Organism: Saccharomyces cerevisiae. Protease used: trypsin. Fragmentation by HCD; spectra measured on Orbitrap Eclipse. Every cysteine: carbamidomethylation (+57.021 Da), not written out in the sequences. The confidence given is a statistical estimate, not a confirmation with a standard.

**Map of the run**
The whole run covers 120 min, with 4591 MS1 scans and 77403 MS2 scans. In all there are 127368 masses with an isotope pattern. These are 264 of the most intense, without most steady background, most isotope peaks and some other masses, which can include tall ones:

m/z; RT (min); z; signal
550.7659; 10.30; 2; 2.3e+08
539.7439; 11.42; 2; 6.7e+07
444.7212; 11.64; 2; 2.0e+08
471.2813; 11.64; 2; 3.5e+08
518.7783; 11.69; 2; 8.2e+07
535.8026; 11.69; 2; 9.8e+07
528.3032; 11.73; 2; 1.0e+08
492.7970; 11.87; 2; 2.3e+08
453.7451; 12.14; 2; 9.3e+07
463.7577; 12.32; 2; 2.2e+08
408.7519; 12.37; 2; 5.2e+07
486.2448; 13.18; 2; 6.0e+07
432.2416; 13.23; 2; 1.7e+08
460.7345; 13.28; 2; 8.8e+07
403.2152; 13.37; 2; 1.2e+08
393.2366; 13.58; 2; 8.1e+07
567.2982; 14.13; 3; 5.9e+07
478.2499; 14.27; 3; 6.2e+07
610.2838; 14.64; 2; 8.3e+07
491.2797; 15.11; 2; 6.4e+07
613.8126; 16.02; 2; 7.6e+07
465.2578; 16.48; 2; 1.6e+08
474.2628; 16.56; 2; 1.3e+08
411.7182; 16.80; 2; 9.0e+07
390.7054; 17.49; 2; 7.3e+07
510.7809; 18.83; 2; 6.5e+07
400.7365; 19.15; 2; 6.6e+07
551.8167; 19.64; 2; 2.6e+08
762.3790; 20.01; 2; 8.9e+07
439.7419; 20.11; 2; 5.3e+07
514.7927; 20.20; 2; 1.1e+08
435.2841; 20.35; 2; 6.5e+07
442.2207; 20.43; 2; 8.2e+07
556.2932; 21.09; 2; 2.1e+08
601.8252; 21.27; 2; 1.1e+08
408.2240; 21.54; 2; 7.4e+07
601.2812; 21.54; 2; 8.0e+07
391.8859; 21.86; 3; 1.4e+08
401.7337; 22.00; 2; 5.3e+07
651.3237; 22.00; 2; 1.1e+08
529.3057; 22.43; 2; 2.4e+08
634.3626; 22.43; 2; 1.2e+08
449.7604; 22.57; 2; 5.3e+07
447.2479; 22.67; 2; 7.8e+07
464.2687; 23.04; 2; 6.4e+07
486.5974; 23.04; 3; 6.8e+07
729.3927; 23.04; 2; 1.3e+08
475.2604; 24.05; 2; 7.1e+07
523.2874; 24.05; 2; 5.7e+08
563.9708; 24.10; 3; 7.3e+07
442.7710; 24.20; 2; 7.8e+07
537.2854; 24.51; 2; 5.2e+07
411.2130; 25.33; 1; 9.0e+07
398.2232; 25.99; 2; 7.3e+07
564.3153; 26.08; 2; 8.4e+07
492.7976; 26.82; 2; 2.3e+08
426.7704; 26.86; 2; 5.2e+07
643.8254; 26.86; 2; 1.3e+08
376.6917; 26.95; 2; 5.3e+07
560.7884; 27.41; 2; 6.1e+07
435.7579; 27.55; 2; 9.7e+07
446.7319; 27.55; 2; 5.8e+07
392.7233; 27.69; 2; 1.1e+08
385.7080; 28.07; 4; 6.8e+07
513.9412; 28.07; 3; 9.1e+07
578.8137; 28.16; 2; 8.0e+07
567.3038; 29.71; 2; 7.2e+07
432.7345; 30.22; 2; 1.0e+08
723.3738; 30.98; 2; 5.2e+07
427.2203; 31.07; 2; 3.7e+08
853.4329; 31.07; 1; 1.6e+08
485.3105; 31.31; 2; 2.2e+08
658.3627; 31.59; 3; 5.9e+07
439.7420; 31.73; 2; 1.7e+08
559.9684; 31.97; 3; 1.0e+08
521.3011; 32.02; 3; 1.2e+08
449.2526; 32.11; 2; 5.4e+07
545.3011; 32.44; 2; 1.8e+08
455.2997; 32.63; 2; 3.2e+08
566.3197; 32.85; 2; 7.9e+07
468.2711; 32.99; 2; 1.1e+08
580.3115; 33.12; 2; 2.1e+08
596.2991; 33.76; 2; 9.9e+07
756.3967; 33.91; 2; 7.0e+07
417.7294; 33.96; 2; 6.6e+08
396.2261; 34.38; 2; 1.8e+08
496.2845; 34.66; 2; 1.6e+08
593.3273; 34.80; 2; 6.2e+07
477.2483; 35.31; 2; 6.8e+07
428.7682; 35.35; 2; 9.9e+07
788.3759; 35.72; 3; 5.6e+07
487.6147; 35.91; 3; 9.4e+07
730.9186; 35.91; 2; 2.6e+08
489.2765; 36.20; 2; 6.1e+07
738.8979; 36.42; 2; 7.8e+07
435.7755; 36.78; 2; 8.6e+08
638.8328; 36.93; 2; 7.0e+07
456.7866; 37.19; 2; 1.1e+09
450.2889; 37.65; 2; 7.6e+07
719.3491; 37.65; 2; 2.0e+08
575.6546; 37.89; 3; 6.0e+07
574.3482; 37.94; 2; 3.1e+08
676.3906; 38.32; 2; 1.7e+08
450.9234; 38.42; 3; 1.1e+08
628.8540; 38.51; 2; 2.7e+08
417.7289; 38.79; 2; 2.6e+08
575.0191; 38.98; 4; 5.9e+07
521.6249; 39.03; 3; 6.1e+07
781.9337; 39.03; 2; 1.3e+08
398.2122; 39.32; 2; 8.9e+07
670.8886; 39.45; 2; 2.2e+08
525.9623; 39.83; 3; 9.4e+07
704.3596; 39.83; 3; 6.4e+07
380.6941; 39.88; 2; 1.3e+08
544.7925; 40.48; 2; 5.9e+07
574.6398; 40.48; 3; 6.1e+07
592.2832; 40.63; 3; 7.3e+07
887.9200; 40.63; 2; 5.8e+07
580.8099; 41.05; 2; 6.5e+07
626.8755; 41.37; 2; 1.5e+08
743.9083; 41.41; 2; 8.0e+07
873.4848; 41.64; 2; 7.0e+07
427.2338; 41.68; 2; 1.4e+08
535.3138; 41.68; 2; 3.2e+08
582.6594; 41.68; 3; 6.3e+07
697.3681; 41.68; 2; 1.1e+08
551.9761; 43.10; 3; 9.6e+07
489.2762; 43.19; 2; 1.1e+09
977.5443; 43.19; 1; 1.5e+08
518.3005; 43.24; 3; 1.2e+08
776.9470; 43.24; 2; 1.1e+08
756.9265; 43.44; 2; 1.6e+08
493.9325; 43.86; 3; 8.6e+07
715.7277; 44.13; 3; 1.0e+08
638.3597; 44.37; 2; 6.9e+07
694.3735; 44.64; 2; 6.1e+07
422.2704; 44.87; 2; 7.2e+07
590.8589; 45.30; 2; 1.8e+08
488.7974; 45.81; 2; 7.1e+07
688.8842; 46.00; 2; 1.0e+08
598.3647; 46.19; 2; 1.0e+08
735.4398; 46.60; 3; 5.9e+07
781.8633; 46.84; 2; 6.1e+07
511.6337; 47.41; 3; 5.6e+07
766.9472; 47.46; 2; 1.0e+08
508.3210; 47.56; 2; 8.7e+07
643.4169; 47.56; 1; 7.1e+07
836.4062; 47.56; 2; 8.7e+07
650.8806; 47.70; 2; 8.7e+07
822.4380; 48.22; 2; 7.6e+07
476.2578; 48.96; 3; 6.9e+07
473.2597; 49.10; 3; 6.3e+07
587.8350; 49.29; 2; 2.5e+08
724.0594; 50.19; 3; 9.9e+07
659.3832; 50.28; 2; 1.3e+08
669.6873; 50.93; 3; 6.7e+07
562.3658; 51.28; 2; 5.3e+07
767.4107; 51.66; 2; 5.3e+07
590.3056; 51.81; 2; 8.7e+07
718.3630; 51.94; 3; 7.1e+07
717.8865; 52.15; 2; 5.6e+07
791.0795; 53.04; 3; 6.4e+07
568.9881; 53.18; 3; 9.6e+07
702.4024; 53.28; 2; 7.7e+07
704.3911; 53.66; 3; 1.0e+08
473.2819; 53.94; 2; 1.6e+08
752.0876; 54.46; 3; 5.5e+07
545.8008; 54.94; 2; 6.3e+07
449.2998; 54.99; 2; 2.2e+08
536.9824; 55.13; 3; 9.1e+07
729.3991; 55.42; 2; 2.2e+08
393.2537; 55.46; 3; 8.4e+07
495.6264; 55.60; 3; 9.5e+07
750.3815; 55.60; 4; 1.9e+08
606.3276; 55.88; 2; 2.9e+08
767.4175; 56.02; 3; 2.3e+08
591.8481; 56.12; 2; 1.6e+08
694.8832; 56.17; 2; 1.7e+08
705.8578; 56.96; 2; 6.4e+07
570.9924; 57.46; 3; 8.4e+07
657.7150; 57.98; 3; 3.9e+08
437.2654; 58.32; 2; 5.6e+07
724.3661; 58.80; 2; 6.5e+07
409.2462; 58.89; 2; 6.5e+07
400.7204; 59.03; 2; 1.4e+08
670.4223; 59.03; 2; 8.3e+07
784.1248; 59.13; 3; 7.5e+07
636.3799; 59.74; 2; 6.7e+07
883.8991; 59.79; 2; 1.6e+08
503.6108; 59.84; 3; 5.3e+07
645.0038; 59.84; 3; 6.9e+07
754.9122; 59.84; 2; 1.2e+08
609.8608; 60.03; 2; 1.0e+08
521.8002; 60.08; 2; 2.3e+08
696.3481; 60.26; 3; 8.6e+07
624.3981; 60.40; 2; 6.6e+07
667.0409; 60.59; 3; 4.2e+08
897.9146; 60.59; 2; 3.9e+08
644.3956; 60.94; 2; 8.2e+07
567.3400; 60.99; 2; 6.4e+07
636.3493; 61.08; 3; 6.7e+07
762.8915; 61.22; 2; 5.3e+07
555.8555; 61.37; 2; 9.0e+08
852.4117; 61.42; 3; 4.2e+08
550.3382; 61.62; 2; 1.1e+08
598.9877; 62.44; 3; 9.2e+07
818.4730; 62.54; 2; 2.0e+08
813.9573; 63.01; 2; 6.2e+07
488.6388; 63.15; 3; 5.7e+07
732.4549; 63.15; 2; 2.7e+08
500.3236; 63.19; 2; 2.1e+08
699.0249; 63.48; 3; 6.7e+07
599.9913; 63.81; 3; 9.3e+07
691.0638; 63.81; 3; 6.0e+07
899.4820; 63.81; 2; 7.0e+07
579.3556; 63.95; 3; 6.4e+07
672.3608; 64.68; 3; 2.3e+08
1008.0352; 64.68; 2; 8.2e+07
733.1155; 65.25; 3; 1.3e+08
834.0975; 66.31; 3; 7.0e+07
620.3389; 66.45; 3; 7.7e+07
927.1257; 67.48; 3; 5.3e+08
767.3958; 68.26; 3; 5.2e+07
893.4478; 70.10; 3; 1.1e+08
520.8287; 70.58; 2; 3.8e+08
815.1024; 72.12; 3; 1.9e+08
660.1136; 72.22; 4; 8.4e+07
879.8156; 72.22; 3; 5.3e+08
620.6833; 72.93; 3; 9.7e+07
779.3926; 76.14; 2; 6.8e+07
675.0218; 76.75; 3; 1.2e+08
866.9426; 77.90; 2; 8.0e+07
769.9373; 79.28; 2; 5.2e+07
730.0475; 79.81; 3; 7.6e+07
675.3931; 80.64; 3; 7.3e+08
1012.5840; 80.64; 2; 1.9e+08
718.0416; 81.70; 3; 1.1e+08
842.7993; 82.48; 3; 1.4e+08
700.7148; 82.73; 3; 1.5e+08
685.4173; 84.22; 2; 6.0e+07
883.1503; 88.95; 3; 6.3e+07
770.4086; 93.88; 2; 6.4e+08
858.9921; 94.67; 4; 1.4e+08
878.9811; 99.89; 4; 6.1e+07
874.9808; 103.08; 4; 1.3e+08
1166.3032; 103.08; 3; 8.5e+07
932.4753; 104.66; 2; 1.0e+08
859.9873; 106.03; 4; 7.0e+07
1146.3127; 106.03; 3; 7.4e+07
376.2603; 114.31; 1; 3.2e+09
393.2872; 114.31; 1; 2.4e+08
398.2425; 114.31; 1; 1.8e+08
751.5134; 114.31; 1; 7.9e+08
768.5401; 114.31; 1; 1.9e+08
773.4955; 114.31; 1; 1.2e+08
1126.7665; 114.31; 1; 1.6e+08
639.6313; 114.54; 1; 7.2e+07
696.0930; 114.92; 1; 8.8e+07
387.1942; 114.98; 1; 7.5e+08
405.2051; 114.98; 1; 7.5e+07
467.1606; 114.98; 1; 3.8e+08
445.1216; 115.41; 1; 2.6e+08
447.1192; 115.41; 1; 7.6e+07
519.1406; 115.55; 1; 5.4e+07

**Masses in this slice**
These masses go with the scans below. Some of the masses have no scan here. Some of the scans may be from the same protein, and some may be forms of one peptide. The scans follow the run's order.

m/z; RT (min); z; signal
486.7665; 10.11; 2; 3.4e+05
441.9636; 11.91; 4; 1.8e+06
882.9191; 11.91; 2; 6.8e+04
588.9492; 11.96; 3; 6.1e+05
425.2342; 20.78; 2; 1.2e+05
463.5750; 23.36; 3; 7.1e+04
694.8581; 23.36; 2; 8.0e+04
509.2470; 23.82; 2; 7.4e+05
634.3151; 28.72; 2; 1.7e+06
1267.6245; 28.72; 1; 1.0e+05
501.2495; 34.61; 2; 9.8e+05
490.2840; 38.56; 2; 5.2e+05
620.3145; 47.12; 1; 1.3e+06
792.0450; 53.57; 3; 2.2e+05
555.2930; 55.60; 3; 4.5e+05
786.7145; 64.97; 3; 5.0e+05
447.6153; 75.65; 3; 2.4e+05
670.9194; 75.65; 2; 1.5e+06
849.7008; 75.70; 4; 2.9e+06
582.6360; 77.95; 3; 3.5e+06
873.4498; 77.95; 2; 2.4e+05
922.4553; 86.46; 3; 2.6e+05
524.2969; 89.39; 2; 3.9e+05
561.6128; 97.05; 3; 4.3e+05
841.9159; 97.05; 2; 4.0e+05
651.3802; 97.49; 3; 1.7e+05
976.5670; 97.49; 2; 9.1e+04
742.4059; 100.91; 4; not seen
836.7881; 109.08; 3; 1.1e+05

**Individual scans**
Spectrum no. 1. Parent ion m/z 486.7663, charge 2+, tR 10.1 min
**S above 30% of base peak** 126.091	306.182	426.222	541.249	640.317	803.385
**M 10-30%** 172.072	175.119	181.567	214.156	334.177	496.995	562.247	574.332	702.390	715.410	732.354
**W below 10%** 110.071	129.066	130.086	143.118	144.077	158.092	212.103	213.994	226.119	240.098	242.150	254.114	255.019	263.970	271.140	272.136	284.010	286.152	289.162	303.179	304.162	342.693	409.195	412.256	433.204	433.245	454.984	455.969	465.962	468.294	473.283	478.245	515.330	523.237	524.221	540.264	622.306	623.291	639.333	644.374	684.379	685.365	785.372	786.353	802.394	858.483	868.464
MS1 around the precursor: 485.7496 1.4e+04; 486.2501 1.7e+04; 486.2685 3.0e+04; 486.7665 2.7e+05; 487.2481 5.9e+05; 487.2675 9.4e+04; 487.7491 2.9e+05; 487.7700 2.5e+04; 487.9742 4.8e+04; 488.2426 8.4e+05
Assignment: NGVQTK(ac)QR
Certainty: secure, 99%
Lower-ranked matches: none found
Assignments: 175.119 (y1+) | 303.179 (y2+) | 473.283 (y3+) | 574.332 (y4+) | 702.390 (y5+) | 858.483 (y7+) | 172.072 (b2+) | 271.140 (b3+) | 158.092 (y1-NH3+) | 286.152 (y2-NH3+) | 684.379 (y5-H2O+) | 685.365 (y5-NH3+) | 342.693 (y5-H2O++) | 254.114 (b3-NH3+) | 144.077 (a2+) | 126.091 (imm. K(ac)-NH3) | 143.118 (imm. K(ac))

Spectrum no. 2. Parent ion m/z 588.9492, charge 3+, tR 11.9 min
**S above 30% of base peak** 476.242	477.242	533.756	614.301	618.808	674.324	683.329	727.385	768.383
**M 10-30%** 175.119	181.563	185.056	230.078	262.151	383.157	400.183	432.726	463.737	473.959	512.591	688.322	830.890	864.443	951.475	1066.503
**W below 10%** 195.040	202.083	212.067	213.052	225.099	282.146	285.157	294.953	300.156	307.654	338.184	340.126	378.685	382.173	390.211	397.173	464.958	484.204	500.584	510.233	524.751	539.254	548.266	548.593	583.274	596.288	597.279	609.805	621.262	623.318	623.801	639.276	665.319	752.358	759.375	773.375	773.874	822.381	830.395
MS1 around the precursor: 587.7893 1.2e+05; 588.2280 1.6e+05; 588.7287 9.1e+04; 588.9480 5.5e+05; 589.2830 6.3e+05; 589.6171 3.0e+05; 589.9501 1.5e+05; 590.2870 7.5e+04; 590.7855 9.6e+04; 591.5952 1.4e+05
Assignment: DNK(ac)EK(ac)DSHLHSQSR
Certainty: probable, 90%
Lower-ranked matches: none found
Assignments: 175.119 (y1+) | 262.151 (y2+) | 390.211 (y3+) | 477.242 (y4+) | 614.301 (y5+) | 307.654 (y5++) | 727.385 (y6+) | 864.443 (y7+) | 432.726 (y7++) | 951.475 (y8+) | 476.242 (y8++) | 1066.503 (y9+) | 533.756 (y9++) | 618.808 (y10++) | 683.329 (y11++) | 768.383 (y12++) | 512.591 (y12+++) | 230.078 (b2+) | 400.183 (b3+) | 688.322 (b11++) | 596.288 (y5-H2O+) | 597.279 (y5-NH3+) | 524.751 (y9-H2O++) | 609.805 (y10-H2O++) | 674.324 (y11-H2O++) | 759.375 (y12-H2O++) | 212.067 (b2-H2O+) | 213.052 (b2-NH3+) | 382.173 (b3-H2O+) | 383.157 (b3-NH3+) | 202.083 (a2+) | 583.274 (precursor-NH3+++) | 225.099 (internal SH) | 282.146 (internal K(ac)E-H2O) | 285.157 (internal NK(ac)) | 300.156 (internal K(ac)E) | 338.184 (internal SHL) | 340.126 (internal DSH) | 510.233 (internal K(ac)DSH)

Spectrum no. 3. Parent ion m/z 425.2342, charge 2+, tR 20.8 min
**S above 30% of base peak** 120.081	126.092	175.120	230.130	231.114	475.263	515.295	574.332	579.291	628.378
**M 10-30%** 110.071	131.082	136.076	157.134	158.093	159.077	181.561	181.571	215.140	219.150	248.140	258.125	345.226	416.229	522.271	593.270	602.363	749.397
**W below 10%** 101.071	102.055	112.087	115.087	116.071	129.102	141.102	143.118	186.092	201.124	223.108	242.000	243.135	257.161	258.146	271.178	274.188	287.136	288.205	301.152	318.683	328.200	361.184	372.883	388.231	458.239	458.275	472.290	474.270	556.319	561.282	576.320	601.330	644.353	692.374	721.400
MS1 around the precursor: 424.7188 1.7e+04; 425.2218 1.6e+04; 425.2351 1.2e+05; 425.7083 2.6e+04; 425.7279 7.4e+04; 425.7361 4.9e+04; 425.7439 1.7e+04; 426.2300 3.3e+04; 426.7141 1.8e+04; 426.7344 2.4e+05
Assignment: QFVSNVR
Certainty: secure, 99%
Lower-ranked matches: none found
Assignments: 175.120 (y1+) | 274.188 (y2+) | 388.231 (y3+) | 475.263 (y4+) | 574.332 (y5+) | 721.400 (y6+) | 158.093 (y1-NH3+) | 257.161 (y2-NH3+) | 458.239 (y4-NH3+) | 556.319 (y5-H2O+) | 258.125 (b2-H2O+) | 101.071 (a1+) | 248.140 (a2+) | 416.229 (precursor-H2O++) | 301.152 (internal VSN) | 112.087 (imm. R-NH3) | 120.081 (imm. F)

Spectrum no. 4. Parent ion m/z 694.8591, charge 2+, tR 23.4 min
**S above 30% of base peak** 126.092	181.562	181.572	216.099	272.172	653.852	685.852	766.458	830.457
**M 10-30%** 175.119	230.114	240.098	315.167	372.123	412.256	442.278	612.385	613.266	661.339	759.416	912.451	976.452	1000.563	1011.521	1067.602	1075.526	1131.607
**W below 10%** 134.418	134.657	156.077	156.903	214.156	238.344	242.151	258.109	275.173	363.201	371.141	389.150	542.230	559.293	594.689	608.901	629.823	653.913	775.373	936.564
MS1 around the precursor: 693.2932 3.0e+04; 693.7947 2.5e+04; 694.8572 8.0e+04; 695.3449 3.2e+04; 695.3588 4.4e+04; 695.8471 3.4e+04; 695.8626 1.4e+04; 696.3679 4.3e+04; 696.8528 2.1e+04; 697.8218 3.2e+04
Assignment: QEMK(ac)AM(ox)K(ac)K(ac)PR
Certainty: probable, 90%
Lower-ranked matches: none found
Assignments: 175.119 (y1+) | 272.172 (y2+) | 442.278 (y3+) | 612.385 (y4+) | 759.416 (y5+) | 830.457 (y6+) | 1000.563 (y7+) | 1131.607 (y8+) | 258.109 (b2+) | 389.150 (b3+) | 766.458 (y6-CH4SO+) | 936.564 (y7-CH4SO+) | 1067.602 (y8-CH4SO+) | 240.098 (b2-H2O+) | 371.141 (b3-H2O+) | 372.123 (b3-NH3+) | 542.230 (b4-NH3+) | 613.266 (b5-NH3+) | 230.114 (a2+) | 685.852 (precursor-H2O++) | 559.293 (internal K(ac)AM(ox)K(ac)) | 126.092 (imm. K(ac)-NH3)

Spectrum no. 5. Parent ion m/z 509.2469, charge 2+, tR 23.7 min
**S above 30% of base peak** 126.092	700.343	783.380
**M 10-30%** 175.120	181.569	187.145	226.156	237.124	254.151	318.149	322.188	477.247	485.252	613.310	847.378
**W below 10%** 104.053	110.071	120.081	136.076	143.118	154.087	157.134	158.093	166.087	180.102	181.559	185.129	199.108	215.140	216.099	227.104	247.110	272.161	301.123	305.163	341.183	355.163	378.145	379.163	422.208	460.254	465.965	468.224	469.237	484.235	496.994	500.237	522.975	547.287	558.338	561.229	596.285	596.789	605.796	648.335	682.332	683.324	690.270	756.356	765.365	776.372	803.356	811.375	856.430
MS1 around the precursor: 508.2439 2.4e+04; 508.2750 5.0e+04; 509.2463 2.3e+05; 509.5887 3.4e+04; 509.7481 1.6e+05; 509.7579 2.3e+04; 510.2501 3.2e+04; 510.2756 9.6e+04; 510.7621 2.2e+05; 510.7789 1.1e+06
Assignment: K(ac)M(ox)SQYFR
Certainty: secure, 98%
Lower-ranked matches: none found
Assignments: 175.120 (y1+) | 322.188 (y2+) | 485.252 (y3+) | 613.310 (y4+) | 700.343 (y5+) | 847.378 (y6+) | 318.149 (b2+) | 158.093 (y1-NH3+) | 305.163 (y2-NH3+) | 468.224 (y3-NH3+) | 596.285 (y4-NH3+) | 682.332 (y5-H2O+) | 783.380 (y6-CH4SO+) | 254.151 (b2-CH4SO+) | 301.123 (b2-NH3+) | 341.183 (b3-CH4SO+) | 143.118 (a1+) | 477.247 (precursor-CH4SO++) | 500.237 (precursor-H2O++) | 216.099 (internal SQ) | 379.163 (internal SQY) | 104.053 (imm. M) | 120.081 (imm. F) | 126.092 (imm. K(ac)-NH3) | 136.076 (imm. Y)

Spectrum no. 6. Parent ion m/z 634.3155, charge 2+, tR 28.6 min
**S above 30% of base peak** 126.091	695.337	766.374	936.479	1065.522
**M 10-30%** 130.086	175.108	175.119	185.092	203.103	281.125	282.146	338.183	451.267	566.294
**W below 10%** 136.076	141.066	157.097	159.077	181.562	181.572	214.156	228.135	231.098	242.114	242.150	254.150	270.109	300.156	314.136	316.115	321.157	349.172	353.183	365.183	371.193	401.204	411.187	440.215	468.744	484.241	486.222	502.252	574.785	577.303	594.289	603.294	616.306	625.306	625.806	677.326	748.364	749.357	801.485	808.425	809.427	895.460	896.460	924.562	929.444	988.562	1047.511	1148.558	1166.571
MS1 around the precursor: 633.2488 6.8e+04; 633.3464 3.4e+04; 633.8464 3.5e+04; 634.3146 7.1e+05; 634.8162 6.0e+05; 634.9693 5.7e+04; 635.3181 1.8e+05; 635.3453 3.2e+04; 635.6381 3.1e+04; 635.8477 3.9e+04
Assignment: TTEK(ac)AEDIYR
Certainty: secure, 99%
Lower-ranked matches: none found
Assignments: 175.119 (y1+) | 338.183 (y2+) | 451.267 (y3+) | 566.294 (y4+) | 695.337 (y5+) | 766.374 (y6+) | 936.479 (y7+) | 468.744 (y7++) | 1065.522 (y8+) | 1166.571 (y9+) | 203.103 (b2+) | 502.252 (b4+) | 321.157 (y2-NH3+) | 677.326 (y5-H2O+) | 748.364 (y6-H2O+) | 1047.511 (y8-H2O+) | 1148.558 (y9-H2O+) | 574.785 (y9-H2O++) | 185.092 (b2-H2O+) | 314.136 (b3-H2O+) | 484.241 (b4-H2O+) | 175.108 (a2+) | 625.306 (precursor-H2O++) | 625.806 (precursor-NH3++) | 214.156 (internal K(ac)A-CO) | 231.098 (internal TE) | 242.150 (internal K(ac)A) | 282.146 (internal EK(ac)-H2O) | 300.156 (internal EK(ac)) | 316.115 (internal AED) | 353.183 (internal EK(ac)A-H2O) | 371.193 (internal EK(ac)A) | 401.204 (internal TEK(ac)) | 486.222 (internal K(ac)AED) | 126.091 (imm. K(ac)-NH3) | 136.076 (imm. Y)

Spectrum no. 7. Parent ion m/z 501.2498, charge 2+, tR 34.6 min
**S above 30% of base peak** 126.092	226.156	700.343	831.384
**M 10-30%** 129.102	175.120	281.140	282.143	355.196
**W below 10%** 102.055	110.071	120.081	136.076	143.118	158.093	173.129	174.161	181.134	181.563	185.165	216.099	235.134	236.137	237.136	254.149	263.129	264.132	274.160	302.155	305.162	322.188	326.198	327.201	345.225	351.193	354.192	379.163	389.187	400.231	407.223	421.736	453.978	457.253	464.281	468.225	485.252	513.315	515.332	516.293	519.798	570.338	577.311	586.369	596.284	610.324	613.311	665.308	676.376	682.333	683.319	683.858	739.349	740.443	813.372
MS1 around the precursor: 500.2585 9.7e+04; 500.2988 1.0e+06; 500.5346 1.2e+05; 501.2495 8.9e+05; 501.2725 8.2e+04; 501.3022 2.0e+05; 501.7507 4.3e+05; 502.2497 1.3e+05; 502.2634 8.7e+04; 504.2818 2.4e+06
Compared with scan 5, this peptide measures about 15.99 Da lighter. The peaks in common include scan 5's y1+, y2+, y3+, y4+ and y5+. Shifted by that mass: scan 5's b2+ to 302.155, y6+ to 831.384.
Assignment: K(ac)MSQYFR
Certainty: secure, 99%
Lower-ranked matches: none found
Assignments: 175.120 (y1+) | 322.188 (y2+) | 485.252 (y3+) | 613.311 (y4+) | 700.343 (y5+) | 831.384 (y6+) | 302.155 (b2+) | 389.187 (b3+) | 158.093 (y1-NH3+) | 305.162 (y2-NH3+) | 468.225 (y3-NH3+) | 596.284 (y4-NH3+) | 682.333 (y5-H2O+) | 683.319 (y5-NH3+) | 813.372 (y6-H2O+) | 143.118 (a1+) | 274.160 (a2+) | 216.099 (internal SQ) | 379.163 (internal SQY) | 120.081 (imm. F) | 126.092 (imm. K(ac)-NH3) | 136.076 (imm. Y)

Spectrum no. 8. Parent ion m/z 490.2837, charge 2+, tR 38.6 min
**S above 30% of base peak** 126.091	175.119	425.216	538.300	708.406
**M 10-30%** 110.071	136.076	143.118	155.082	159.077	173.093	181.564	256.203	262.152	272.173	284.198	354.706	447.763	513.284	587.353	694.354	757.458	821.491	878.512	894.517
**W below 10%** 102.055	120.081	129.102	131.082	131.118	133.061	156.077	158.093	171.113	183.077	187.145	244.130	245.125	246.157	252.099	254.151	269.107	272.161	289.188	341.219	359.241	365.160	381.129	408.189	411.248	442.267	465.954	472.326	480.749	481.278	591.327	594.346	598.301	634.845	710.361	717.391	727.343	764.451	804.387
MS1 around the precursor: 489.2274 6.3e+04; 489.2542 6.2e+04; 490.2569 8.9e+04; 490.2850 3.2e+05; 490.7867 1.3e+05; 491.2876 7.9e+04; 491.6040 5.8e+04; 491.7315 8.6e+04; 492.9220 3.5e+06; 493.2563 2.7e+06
Assignment: TGLK(ac)LYSR
Certainty: secure, 99%
Lower-ranked matches: none found
Assignments: 175.119 (y1+) | 262.152 (y2+) | 425.216 (y3+) | 538.300 (y4+) | 708.406 (y5+) | 354.706 (y5++) | 821.491 (y6+) | 411.248 (y6++) | 878.512 (y7+) | 159.077 (b2+) | 272.161 (b3+) | 442.267 (b4+) | 158.093 (y1-NH3+) | 245.125 (y2-NH3+) | 408.189 (y3-NH3+) | 254.151 (b3-H2O+) | 131.082 (a2+) | 481.278 (precursor-H2O++) | 171.113 (internal GL) | 256.203 (internal LK(ac)-CO) | 284.198 (internal LK(ac)) | 341.219 (internal GLK(ac)) | 126.091 (imm. K(ac)-NH3) | 136.076 (imm. Y) | 143.118 (imm. K(ac))

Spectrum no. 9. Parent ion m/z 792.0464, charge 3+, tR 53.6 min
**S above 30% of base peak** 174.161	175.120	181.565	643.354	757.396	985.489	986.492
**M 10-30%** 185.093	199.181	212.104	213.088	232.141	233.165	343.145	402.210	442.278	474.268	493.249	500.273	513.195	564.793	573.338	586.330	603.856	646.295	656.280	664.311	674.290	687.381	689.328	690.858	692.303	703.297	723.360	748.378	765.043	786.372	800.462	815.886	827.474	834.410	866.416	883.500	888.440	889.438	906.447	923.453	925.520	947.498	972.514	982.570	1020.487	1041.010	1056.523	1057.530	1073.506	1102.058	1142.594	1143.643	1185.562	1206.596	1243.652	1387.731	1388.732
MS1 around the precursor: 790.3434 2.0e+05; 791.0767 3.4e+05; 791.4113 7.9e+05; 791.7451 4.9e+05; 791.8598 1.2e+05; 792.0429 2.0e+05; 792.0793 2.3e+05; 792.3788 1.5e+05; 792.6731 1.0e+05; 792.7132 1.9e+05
Assignment: QTANDLTGEHTCVM(ox)LNVLEGR
Certainty: secure, 99%
Lower-ranked matches: none found
Assignments: 175.120 (y1+) | 232.141 (y2+) | 474.268 (y4+) | 573.338 (y5+) | 687.381 (y6+) | 800.462 (y7+) | 947.498 (y8+) | 1206.596 (y10+) | 815.886 (y14++) | 866.416 (y15++) | 883.500 (y8-CH4SO+) | 982.570 (y9-CH4SO+) | 1243.652 (y11-CH4SO+) | 834.410 (y15-CH4SO++) | 212.104 (b2-H2O+) | 213.088 (b2-NH3+) | 513.195 (b5-NH3+) | 786.372 (precursor-NH3+++)

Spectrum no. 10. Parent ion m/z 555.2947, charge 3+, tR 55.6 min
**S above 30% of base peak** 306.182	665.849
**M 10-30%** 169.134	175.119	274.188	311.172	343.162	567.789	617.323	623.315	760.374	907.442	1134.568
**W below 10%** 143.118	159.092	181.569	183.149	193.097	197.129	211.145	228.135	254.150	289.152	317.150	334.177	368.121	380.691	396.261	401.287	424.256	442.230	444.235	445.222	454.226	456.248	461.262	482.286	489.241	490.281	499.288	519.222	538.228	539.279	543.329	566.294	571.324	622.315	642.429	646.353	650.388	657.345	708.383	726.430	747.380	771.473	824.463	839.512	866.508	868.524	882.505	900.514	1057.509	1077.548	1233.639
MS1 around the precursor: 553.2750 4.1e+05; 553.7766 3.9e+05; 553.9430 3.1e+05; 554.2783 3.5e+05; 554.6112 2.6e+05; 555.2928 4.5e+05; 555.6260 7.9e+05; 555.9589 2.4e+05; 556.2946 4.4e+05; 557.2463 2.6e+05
Assignment: K(ac)YPVGGIFHGYEVR
Certainty: secure, 99%
Lower-ranked matches: none found
Assignments: 175.119 (y1+) | 274.188 (y2+) | 566.294 (y4+) | 623.315 (y5+) | 760.374 (y6+) | 380.691 (y6++) | 907.442 (y7+) | 454.226 (y7++) | 1077.548 (y9+) | 539.279 (y9++) | 1134.568 (y10+) | 567.789 (y10++) | 1233.639 (y11+) | 617.323 (y11++) | 665.849 (y12++) | 747.380 (y13++) | 334.177 (b2+) | 445.222 (y7-H2O++) | 317.150 (b2-NH3+) | 444.235 (b8-NH3++) | 622.315 (b11-H2O++) | 143.118 (a1+) | 306.182 (a2+) | 169.134 (internal PV-CO) | 197.129 (internal PV) | 228.135 (internal GGI) | 254.150 (internal PVG) | 311.172 (internal PVGG) | 424.256 (internal PVGGI) | 571.324 (internal PVGGIF)

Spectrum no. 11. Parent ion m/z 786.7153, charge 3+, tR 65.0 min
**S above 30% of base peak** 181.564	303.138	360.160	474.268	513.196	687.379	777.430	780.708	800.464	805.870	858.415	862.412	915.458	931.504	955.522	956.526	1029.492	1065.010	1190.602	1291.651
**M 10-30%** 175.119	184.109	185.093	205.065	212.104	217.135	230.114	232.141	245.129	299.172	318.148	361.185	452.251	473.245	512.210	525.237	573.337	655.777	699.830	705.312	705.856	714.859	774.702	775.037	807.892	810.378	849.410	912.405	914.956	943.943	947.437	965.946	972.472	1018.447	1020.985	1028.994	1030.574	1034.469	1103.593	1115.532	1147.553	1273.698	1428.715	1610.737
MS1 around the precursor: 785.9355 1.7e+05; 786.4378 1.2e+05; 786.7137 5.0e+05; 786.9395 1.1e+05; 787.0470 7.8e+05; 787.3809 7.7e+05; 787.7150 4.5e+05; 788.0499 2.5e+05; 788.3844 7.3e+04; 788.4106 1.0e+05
Compared with scan 9, this peptide measures about 15.99 Da lighter. Recurring here: that scan's y1+, y2+, y4+, y5+, y6+ and y7+. Shifted by that mass, divided by the ion's charge: that scan's y8+ to 931.504, y10+ to 1190.602, y14++ to 807.892, y15++ to 858.415.
Assignment: QTANDLTGEHTCVMLNVLEGR
Certainty: secure, 99%
Lower-ranked matches: none found
Assignments: 175.119 (y1+) | 232.141 (y2+) | 361.185 (y3+) | 474.268 (y4+) | 573.337 (y5+) | 687.379 (y6+) | 800.464 (y7+) | 931.504 (y8+) | 1030.574 (y9+) | 1190.602 (y10+) | 1291.651 (y11+) | 1428.715 (y12+) | 714.859 (y12++) | 807.892 (y14++) | 858.415 (y15++) | 914.956 (y16++) | 972.472 (y17++) | 1029.492 (y18++) | 1065.010 (y19++) | 1115.532 (y20++) | 230.114 (b2+) | 705.856 (y12-H2O++) | 849.410 (y15-H2O++) | 1020.985 (y18-NH3++) | 212.104 (b2-H2O+) | 512.210 (b5-H2O+) | 513.196 (b5-NH3+) | 912.405 (b9-H2O+) | 525.237 (b10-H2O++) | 655.777 (b12-H2O++) | 705.312 (b13-H2O++) | 780.708 (precursor-H2O+++) | 915.458 (y16++ iso1)

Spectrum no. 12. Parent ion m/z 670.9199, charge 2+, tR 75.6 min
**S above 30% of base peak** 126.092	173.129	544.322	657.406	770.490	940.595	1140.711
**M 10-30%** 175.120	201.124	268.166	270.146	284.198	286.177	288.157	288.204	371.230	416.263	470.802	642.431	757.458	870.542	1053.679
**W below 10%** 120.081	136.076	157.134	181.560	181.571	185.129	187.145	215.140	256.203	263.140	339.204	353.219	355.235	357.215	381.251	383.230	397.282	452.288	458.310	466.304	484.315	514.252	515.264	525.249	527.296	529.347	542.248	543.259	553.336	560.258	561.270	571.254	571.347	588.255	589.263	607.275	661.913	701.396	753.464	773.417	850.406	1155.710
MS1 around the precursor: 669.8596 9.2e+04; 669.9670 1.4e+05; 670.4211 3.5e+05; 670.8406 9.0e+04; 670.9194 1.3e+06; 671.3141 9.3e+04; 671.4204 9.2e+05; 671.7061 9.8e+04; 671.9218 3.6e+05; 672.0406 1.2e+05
Assignment: SLSLK(ac)LIQQLR
Certainty: secure, 99%
Lower-ranked matches: none found
Assignments: 175.120 (y1+) | 288.204 (y2+) | 416.263 (y3+) | 544.322 (y4+) | 657.406 (y5+) | 770.490 (y6+) | 940.595 (y7+) | 470.802 (y7++) | 1053.679 (y8+) | 1140.711 (y9+) | 201.124 (b2+) | 288.157 (b3+) | 571.347 (b5+) | 286.177 (b5++) | 527.296 (y4-NH3+) | 753.464 (y6-NH3+) | 270.146 (b3-H2O+) | 383.230 (b4-H2O+) | 553.336 (b5-H2O+) | 173.129 (a2+) | 661.913 (precursor-H2O++) | 256.203 (internal LK(ac)-CO) | 284.198 (internal LK(ac)) | 353.219 (internal SLK(ac)-H2O) | 355.235 (internal LIQ) | 371.230 (internal SLK(ac)) | 397.282 (internal LK(ac)L) | 484.315 (internal LSLK(ac)) | 126.092 (imm. K(ac)-NH3)

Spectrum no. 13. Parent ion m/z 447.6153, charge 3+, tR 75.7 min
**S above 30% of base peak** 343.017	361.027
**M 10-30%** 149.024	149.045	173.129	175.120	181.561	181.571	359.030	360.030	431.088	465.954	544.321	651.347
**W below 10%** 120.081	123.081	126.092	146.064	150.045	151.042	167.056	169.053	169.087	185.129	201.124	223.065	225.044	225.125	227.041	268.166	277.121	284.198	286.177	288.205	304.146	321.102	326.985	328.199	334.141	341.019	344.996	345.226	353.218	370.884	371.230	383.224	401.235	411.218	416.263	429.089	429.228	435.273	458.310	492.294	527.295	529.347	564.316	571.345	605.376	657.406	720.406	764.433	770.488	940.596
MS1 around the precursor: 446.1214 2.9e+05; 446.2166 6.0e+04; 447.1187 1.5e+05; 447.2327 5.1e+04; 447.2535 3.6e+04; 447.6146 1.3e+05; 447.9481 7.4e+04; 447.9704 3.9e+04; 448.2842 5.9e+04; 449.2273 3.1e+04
Same neutral mass as scan 12, in a different charge state and at about the same time. The peaks in common include scan 12's b5++, y1+, y2+, y3+, y4+, y5+, y6+ and y7+.
Assignment: SLSLK(ac)LIQQLR
Certainty: secure, 99%
Lower-ranked matches: none found
Assignments: 175.120 (y1+) | 288.205 (y2+) | 416.263 (y3+) | 544.321 (y4+) | 657.406 (y5+) | 770.488 (y6+) | 940.596 (y7+) | 201.124 (b2+) | 401.235 (b4+) | 571.345 (b5+) | 286.177 (b5++) | 527.295 (y4-NH3+) | 173.129 (a2+) | 126.092 (imm. K(ac)-NH3)

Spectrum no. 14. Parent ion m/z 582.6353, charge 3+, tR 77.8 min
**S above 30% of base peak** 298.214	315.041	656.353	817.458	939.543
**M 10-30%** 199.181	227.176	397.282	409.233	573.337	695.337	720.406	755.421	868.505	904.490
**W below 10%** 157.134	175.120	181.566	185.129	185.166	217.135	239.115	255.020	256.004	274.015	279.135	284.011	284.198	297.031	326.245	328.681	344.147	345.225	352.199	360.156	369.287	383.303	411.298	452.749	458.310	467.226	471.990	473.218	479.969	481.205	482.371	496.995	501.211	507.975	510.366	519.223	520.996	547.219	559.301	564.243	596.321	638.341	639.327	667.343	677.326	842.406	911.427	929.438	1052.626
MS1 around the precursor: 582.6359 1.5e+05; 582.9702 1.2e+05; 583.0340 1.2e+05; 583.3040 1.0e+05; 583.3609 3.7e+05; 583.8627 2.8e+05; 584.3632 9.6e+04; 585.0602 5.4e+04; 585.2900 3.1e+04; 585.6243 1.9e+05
Assignment: THLDDIFSPFDLK(ac)R
Certainty: secure, 99%
Lower-ranked matches: none found
Assignments: 175.120 (y1+) | 345.225 (y2+) | 458.310 (y3+) | 573.337 (y4+) | 720.406 (y5+) | 817.458 (y6+) | 409.233 (y6++) | 904.490 (y7+) | 452.749 (y7++) | 239.115 (b2+) | 352.199 (b3+) | 467.226 (b4+) | 695.337 (b6+) | 842.406 (b7+) | 929.438 (b8+) | 564.243 (b5-H2O+) | 677.326 (b6-H2O+) | 911.427 (b8-H2O+) | 667.343 (a6+) | 344.147 (internal LDD) | 360.156 (internal PFD) | 481.205 (internal HLDD)
Likely interfering peptide: ILALVPPWTR, 2+, precursor 583.36. Ions: 227.176 (b2+) | 298.214 (b3+) | 411.298 (b4+) | 510.366 (b5+) | 559.301 (y4+) | 656.353 (y5+) | 755.421 (y6+) | 868.505 (y7+) | 939.543 (y8+) | 1052.626 (y9+)

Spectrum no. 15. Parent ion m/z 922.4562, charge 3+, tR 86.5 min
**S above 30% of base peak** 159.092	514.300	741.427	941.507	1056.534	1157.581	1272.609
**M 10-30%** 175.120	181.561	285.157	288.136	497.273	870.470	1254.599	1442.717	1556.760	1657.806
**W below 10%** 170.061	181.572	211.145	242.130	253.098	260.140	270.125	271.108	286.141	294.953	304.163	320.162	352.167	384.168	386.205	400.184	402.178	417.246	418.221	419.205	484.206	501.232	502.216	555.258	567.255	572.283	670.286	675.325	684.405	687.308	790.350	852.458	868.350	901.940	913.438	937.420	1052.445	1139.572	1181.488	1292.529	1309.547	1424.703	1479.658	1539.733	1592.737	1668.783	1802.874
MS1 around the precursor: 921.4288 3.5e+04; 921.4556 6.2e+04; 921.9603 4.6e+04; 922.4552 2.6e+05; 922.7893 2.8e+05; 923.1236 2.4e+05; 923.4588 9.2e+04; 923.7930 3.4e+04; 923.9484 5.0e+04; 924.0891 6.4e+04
Assignment: GVYLDSTLNPLLK(ac)QEDFDQEGWR
Certainty: secure, 99%
Lower-ranked matches: none found
Assignments: 175.120 (y1+) | 418.221 (y3+) | 675.325 (y5+) | 790.350 (y6+) | 937.420 (y7+) | 1052.445 (y8+) | 1181.488 (y9+) | 1309.547 (y10+) | 1479.658 (y11+) | 1592.737 (y12+) | 1802.874 (y14+) | 901.940 (y14++) | 320.162 (b3+) | 1292.529 (y10-NH3+) | 159.092 (imm. W)

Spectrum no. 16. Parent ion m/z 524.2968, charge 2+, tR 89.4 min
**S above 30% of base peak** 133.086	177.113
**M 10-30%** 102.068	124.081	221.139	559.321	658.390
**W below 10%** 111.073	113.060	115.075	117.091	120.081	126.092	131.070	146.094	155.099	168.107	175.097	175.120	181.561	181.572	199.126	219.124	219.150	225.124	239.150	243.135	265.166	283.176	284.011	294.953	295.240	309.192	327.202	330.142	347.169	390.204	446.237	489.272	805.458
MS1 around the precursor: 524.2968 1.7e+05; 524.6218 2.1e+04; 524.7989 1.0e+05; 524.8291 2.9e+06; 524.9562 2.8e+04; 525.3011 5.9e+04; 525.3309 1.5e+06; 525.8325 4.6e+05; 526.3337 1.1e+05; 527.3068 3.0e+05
Assignment: (ac)-SIFVIVGDR
Certainty: probable, 90%
Lower-ranked matches: none found
Assignments: 175.120 (y1+) | 347.169 (y3+) | 446.237 (y4+) | 559.321 (y5+) | 658.390 (y6+) | 805.458 (y7+) | 243.135 (b2+) | 390.204 (b3+) | 489.272 (b4+) | 330.142 (y3-NH3+) | 225.124 (b2-H2O+) | 120.081 (imm. F)

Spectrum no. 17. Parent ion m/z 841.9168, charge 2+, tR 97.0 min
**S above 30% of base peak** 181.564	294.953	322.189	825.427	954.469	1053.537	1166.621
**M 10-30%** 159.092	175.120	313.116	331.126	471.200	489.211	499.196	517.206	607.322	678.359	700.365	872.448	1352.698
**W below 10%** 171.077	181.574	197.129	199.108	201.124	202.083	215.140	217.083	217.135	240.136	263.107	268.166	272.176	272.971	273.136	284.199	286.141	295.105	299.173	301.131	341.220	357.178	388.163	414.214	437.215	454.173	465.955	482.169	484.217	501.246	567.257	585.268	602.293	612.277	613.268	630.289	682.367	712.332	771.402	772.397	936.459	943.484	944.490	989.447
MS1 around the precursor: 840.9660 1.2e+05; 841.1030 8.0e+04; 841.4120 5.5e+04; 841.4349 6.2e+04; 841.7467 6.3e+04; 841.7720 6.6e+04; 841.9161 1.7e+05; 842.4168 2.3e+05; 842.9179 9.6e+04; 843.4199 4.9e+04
Assignment: ESNWLVEFAK(ac)DFR
Certainty: secure, 99%
Lower-ranked matches: none found
Assignments: 175.120 (y1+) | 322.189 (y2+) | 437.215 (y3+) | 607.322 (y4+) | 678.359 (y5+) | 825.427 (y6+) | 954.469 (y7+) | 1053.537 (y8+) | 1166.621 (y9+) | 1352.698 (y10+) | 217.083 (b2+) | 331.126 (b3+) | 517.206 (b4+) | 630.289 (b5+) | 936.459 (y7-H2O+) | 313.116 (b3-H2O+) | 499.196 (b4-H2O+) | 612.277 (b5-H2O+) | 613.268 (b5-NH3+) | 712.332 (b6-NH3+) | 489.211 (a4+) | 602.293 (a5+) | 202.083 (internal SN) | 273.136 (internal NW-CO) | 286.141 (internal K(ac)D) | 301.131 (internal NW) | 357.178 (internal AK(ac)D) | 388.163 (internal SNW) | 414.214 (internal NWL) | 501.246 (internal SNWL) | 159.092 (imm. W)

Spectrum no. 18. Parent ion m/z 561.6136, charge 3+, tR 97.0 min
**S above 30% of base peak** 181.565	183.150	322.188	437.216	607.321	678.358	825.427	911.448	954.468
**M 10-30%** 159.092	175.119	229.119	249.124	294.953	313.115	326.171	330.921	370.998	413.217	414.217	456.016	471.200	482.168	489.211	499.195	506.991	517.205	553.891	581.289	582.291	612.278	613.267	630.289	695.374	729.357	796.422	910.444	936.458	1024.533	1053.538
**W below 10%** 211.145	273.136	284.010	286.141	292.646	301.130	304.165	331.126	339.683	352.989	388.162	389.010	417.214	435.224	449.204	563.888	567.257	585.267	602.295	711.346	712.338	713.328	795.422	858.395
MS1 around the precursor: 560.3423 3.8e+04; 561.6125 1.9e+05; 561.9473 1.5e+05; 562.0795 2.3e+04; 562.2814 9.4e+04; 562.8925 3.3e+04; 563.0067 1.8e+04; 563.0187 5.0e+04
The same neutral mass as scan 17, in a different charge state and at about the same time. The peaks in common include scan 17's y1+, y2+, y3+, y4+, y5+, y6+, y7+ and y8+.
Assignment: ESNWLVEFAK(ac)DFR
Certainty: secure, 99%
Lower-ranked matches: none found
Assignments: 175.119 (y1+) | 322.188 (y2+) | 437.216 (y3+) | 607.321 (y4+) | 304.165 (y4++) | 678.358 (y5+) | 339.683 (y5++) | 825.427 (y6+) | 413.217 (y6++) | 954.468 (y7+) | 1053.538 (y8+) | 331.126 (b3+) | 517.205 (b4+) | 630.289 (b5+) | 729.357 (b6+) | 858.395 (b7+) | 936.458 (y7-H2O+) | 313.115 (b3-H2O+) | 499.195 (b4-H2O+) | 612.278 (b5-H2O+) | 613.267 (b5-NH3+) | 711.346 (b6-H2O+) | 712.338 (b6-NH3+) | 489.211 (a4+) | 602.295 (a5+) | 229.119 (internal VE) | 273.136 (internal NW-CO) | 286.141 (internal K(ac)D) | 301.130 (internal NW) | 388.162 (internal SNW) | 414.217 (internal NWL) | 159.092 (imm. W)

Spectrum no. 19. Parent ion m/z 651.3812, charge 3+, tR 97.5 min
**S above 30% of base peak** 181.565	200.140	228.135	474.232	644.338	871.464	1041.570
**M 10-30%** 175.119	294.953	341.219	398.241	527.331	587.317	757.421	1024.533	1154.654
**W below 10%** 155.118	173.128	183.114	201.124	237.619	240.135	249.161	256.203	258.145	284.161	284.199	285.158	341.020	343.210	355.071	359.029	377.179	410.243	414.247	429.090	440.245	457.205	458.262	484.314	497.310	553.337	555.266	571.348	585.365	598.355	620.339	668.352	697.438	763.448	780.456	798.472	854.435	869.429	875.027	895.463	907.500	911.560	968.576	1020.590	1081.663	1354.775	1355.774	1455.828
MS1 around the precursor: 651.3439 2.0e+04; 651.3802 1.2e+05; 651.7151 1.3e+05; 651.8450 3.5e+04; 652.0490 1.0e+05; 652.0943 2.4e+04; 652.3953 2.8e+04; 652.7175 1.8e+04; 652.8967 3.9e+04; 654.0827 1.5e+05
Assignment: NILGVTSLIK(ac)NLGLPSDR
Certainty: secure, 99%
Lower-ranked matches: none found
Assignments: 175.119 (y1+) | 377.179 (y3+) | 474.232 (y4+) | 237.619 (y4++) | 587.317 (y5+) | 644.338 (y6+) | 757.421 (y7+) | 871.464 (y8+) | 1041.570 (y9+) | 1154.654 (y10+) | 1354.775 (y12+) | 1455.828 (y13+) | 228.135 (b2+) | 341.219 (b3+) | 398.241 (b4+) | 497.310 (b5+) | 598.355 (b6+) | 798.472 (b8+) | 911.560 (b9+) | 1081.663 (b10+) | 457.205 (y4-NH3+) | 285.158 (y5-H2O++) | 854.435 (y8-NH3+) | 780.456 (b8-H2O+) | 200.140 (a2+) | 173.128 (internal VT-CO) | 183.114 (internal VT-H2O) | 201.124 (internal VT) | 240.135 (internal GVT-H2O) | 256.203 (internal IK(ac)-CO) | 258.145 (internal GVT) | 284.199 (internal IK(ac)) | 484.314 (internal SLIK(ac)) | 1355.774 (y12+ iso1)

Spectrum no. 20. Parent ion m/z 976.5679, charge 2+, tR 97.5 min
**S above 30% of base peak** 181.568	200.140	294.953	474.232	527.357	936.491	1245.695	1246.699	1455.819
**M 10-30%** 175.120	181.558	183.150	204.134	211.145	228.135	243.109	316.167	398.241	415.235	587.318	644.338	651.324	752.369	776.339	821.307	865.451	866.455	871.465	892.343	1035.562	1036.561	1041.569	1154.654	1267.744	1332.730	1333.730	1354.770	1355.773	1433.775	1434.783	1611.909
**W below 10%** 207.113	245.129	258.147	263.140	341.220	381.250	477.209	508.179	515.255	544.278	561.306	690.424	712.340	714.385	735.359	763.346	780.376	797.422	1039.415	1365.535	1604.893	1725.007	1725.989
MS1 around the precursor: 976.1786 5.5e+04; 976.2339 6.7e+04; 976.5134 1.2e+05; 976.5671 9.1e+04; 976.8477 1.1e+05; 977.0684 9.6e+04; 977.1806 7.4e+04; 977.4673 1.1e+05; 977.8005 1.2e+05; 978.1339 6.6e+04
The same neutral mass as scan 19, in a different charge state and at about the same time. Recurring here: scan 19's y4+, y5+, y6+, y8+, y9+, y10+, y12+ and y13+.
Assignment: NILGVTSLIK(ac)NLGLPSDR
Certainty: secure, 99%
Lower-ranked matches: none found
Assignments: 175.120 (y1+) | 474.232 (y4+) | 587.318 (y5+) | 644.338 (y6+) | 871.465 (y8+) | 1041.569 (y9+) | 1154.654 (y10+) | 1267.744 (y11+) | 1354.770 (y12+) | 1455.819 (y13+) | 1611.909 (y15+) | 1725.007 (y16+) | 228.135 (b2+) | 341.220 (b3+) | 398.241 (b4+) | 200.140 (a2+) | 258.147 (internal GVT) | 381.250 (internal LGLP) | 1355.773 (y12+ iso1)

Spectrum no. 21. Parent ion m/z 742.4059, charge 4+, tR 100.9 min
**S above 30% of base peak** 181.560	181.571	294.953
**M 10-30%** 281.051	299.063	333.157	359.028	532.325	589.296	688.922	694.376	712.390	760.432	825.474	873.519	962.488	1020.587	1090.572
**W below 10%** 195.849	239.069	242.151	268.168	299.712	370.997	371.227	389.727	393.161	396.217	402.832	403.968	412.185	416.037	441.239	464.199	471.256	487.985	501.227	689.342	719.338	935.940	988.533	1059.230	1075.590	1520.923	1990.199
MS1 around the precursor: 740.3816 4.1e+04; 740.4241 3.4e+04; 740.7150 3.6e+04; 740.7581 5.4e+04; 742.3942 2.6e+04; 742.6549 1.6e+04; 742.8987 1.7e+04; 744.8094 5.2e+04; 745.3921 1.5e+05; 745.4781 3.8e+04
Assignment: no confident match
Several fragments fit a peptide of similar m/z: AFNMFILDPIFR, 2+, precursor 742.40. Ions: 333.157 (b3+) | 464.199 (b4+) | 532.325 (y4+) | 760.432 (y6+) | 873.519 (y7+) | 1020.587 (y8+)

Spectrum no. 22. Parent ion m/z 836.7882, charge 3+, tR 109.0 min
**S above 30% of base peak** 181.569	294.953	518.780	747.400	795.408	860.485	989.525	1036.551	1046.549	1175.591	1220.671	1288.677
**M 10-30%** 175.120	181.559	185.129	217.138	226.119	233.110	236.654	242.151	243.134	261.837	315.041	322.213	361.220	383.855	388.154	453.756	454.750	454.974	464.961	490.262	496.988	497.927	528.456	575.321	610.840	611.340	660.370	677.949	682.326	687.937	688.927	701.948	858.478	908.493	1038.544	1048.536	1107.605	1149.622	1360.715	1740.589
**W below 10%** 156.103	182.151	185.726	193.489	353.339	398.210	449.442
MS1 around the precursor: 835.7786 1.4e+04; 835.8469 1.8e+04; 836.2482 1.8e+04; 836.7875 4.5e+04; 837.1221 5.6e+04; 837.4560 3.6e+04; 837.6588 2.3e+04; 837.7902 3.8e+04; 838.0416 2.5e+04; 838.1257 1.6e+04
Assignment: IPDPLCVIQIALEGEISK(ac)ESVR
Certainty: secure, 98%
Lower-ranked matches: none found
Assignments: 175.120 (y1+) | 361.220 (y3+) | 490.262 (y4+) | 660.370 (y5+) | 747.400 (y6+) | 860.485 (y7+) | 989.525 (y8+) | 1046.549 (y9+) | 1175.591 (y10+) | 1288.677 (y11+) | 795.408 (b7+) | 908.493 (b8+) | 1036.551 (b9+) | 1220.671 (b11+) | 185.129 (internal IA) | 242.151 (internal IQ) | 243.134 (internal LE) | 682.326 (internal PDPLCV)

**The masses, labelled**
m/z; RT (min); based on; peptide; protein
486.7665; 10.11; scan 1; NGVQTK(ac)QR; KRE33
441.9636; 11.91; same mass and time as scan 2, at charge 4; DNK(ac)EK(ac)DSHLHSQSR; KRE33
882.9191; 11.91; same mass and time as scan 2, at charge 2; DNK(ac)EK(ac)DSHLHSQSR; KRE33
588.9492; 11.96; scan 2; DNK(ac)EK(ac)DSHLHSQSR; KRE33
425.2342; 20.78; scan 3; QFVSNVR; RPP1
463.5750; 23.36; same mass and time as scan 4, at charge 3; QEMK(ac)AM(ox)K(ac)K(ac)PR; KRE33
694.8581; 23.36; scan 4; QEMK(ac)AM(ox)K(ac)K(ac)PR; KRE33
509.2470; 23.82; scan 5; K(ac)M(ox)SQYFR; KRE33
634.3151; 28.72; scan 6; TTEK(ac)AEDIYR; KRE33
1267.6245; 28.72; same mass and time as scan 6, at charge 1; TTEK(ac)AEDIYR; KRE33
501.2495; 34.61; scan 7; K(ac)MSQYFR; KRE33
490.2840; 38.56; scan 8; TGLK(ac)LYSR; RPP1
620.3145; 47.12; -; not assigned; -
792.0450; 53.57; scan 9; QTANDLTGEHTCVM(ox)LNVLEGR; KRE33
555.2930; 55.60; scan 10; K(ac)YPVGGIFHGYEVR; CYM1
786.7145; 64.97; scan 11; QTANDLTGEHTCVMLNVLEGR; KRE33
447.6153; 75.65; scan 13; SLSLK(ac)LIQQLR; KRE33
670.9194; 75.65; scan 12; SLSLK(ac)LIQQLR; KRE33
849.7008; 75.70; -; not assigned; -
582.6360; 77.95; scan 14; THLDDIFSPFDLK(ac)R; KRE33
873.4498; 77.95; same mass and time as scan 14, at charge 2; THLDDIFSPFDLK(ac)R; KRE33
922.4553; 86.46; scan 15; GVYLDSTLNPLLK(ac)QEDFDQEGWR; CYM1
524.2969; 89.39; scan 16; (ac)-SIFVIVGDR; KRE33
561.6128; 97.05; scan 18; ESNWLVEFAK(ac)DFR; KRE33
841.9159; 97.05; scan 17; ESNWLVEFAK(ac)DFR; KRE33
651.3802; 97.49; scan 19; NILGVTSLIK(ac)NLGLPSDR; RPP1
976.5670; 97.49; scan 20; NILGVTSLIK(ac)NLGLPSDR; RPP1
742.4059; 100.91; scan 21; not assigned; -
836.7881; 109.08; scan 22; IPDPLCVIQIALEGEISK(ac)ESVR; KRE33

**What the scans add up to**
- Scans 1, 2, 4, 5, 6, 7, 9, 11, 12, 13, 14, 16, 17, 18 and 22: 11 peptides of RNA cytidine acetyltransferase (KRE33, P53914). These scans cover residues 16-32, 421-431, 450-463, 579-600, 749-782, 828-841, 919-925 and 1030-1049 of its 1056 residues.
- Scans 3, 8, 19 and 20: 3 peptides of Ribonuclease P/MRP protein subunit RPP1 (RPP1, P38786). These scans cover residues 76-83, 172-178 and 203-220 of its 293 residues.
- Scans 10 and 15: 2 peptides of Presequence protease, mitochondrial (CYM1, P32898). These scans cover residues 19-32 and 141-163 of its 989 residues.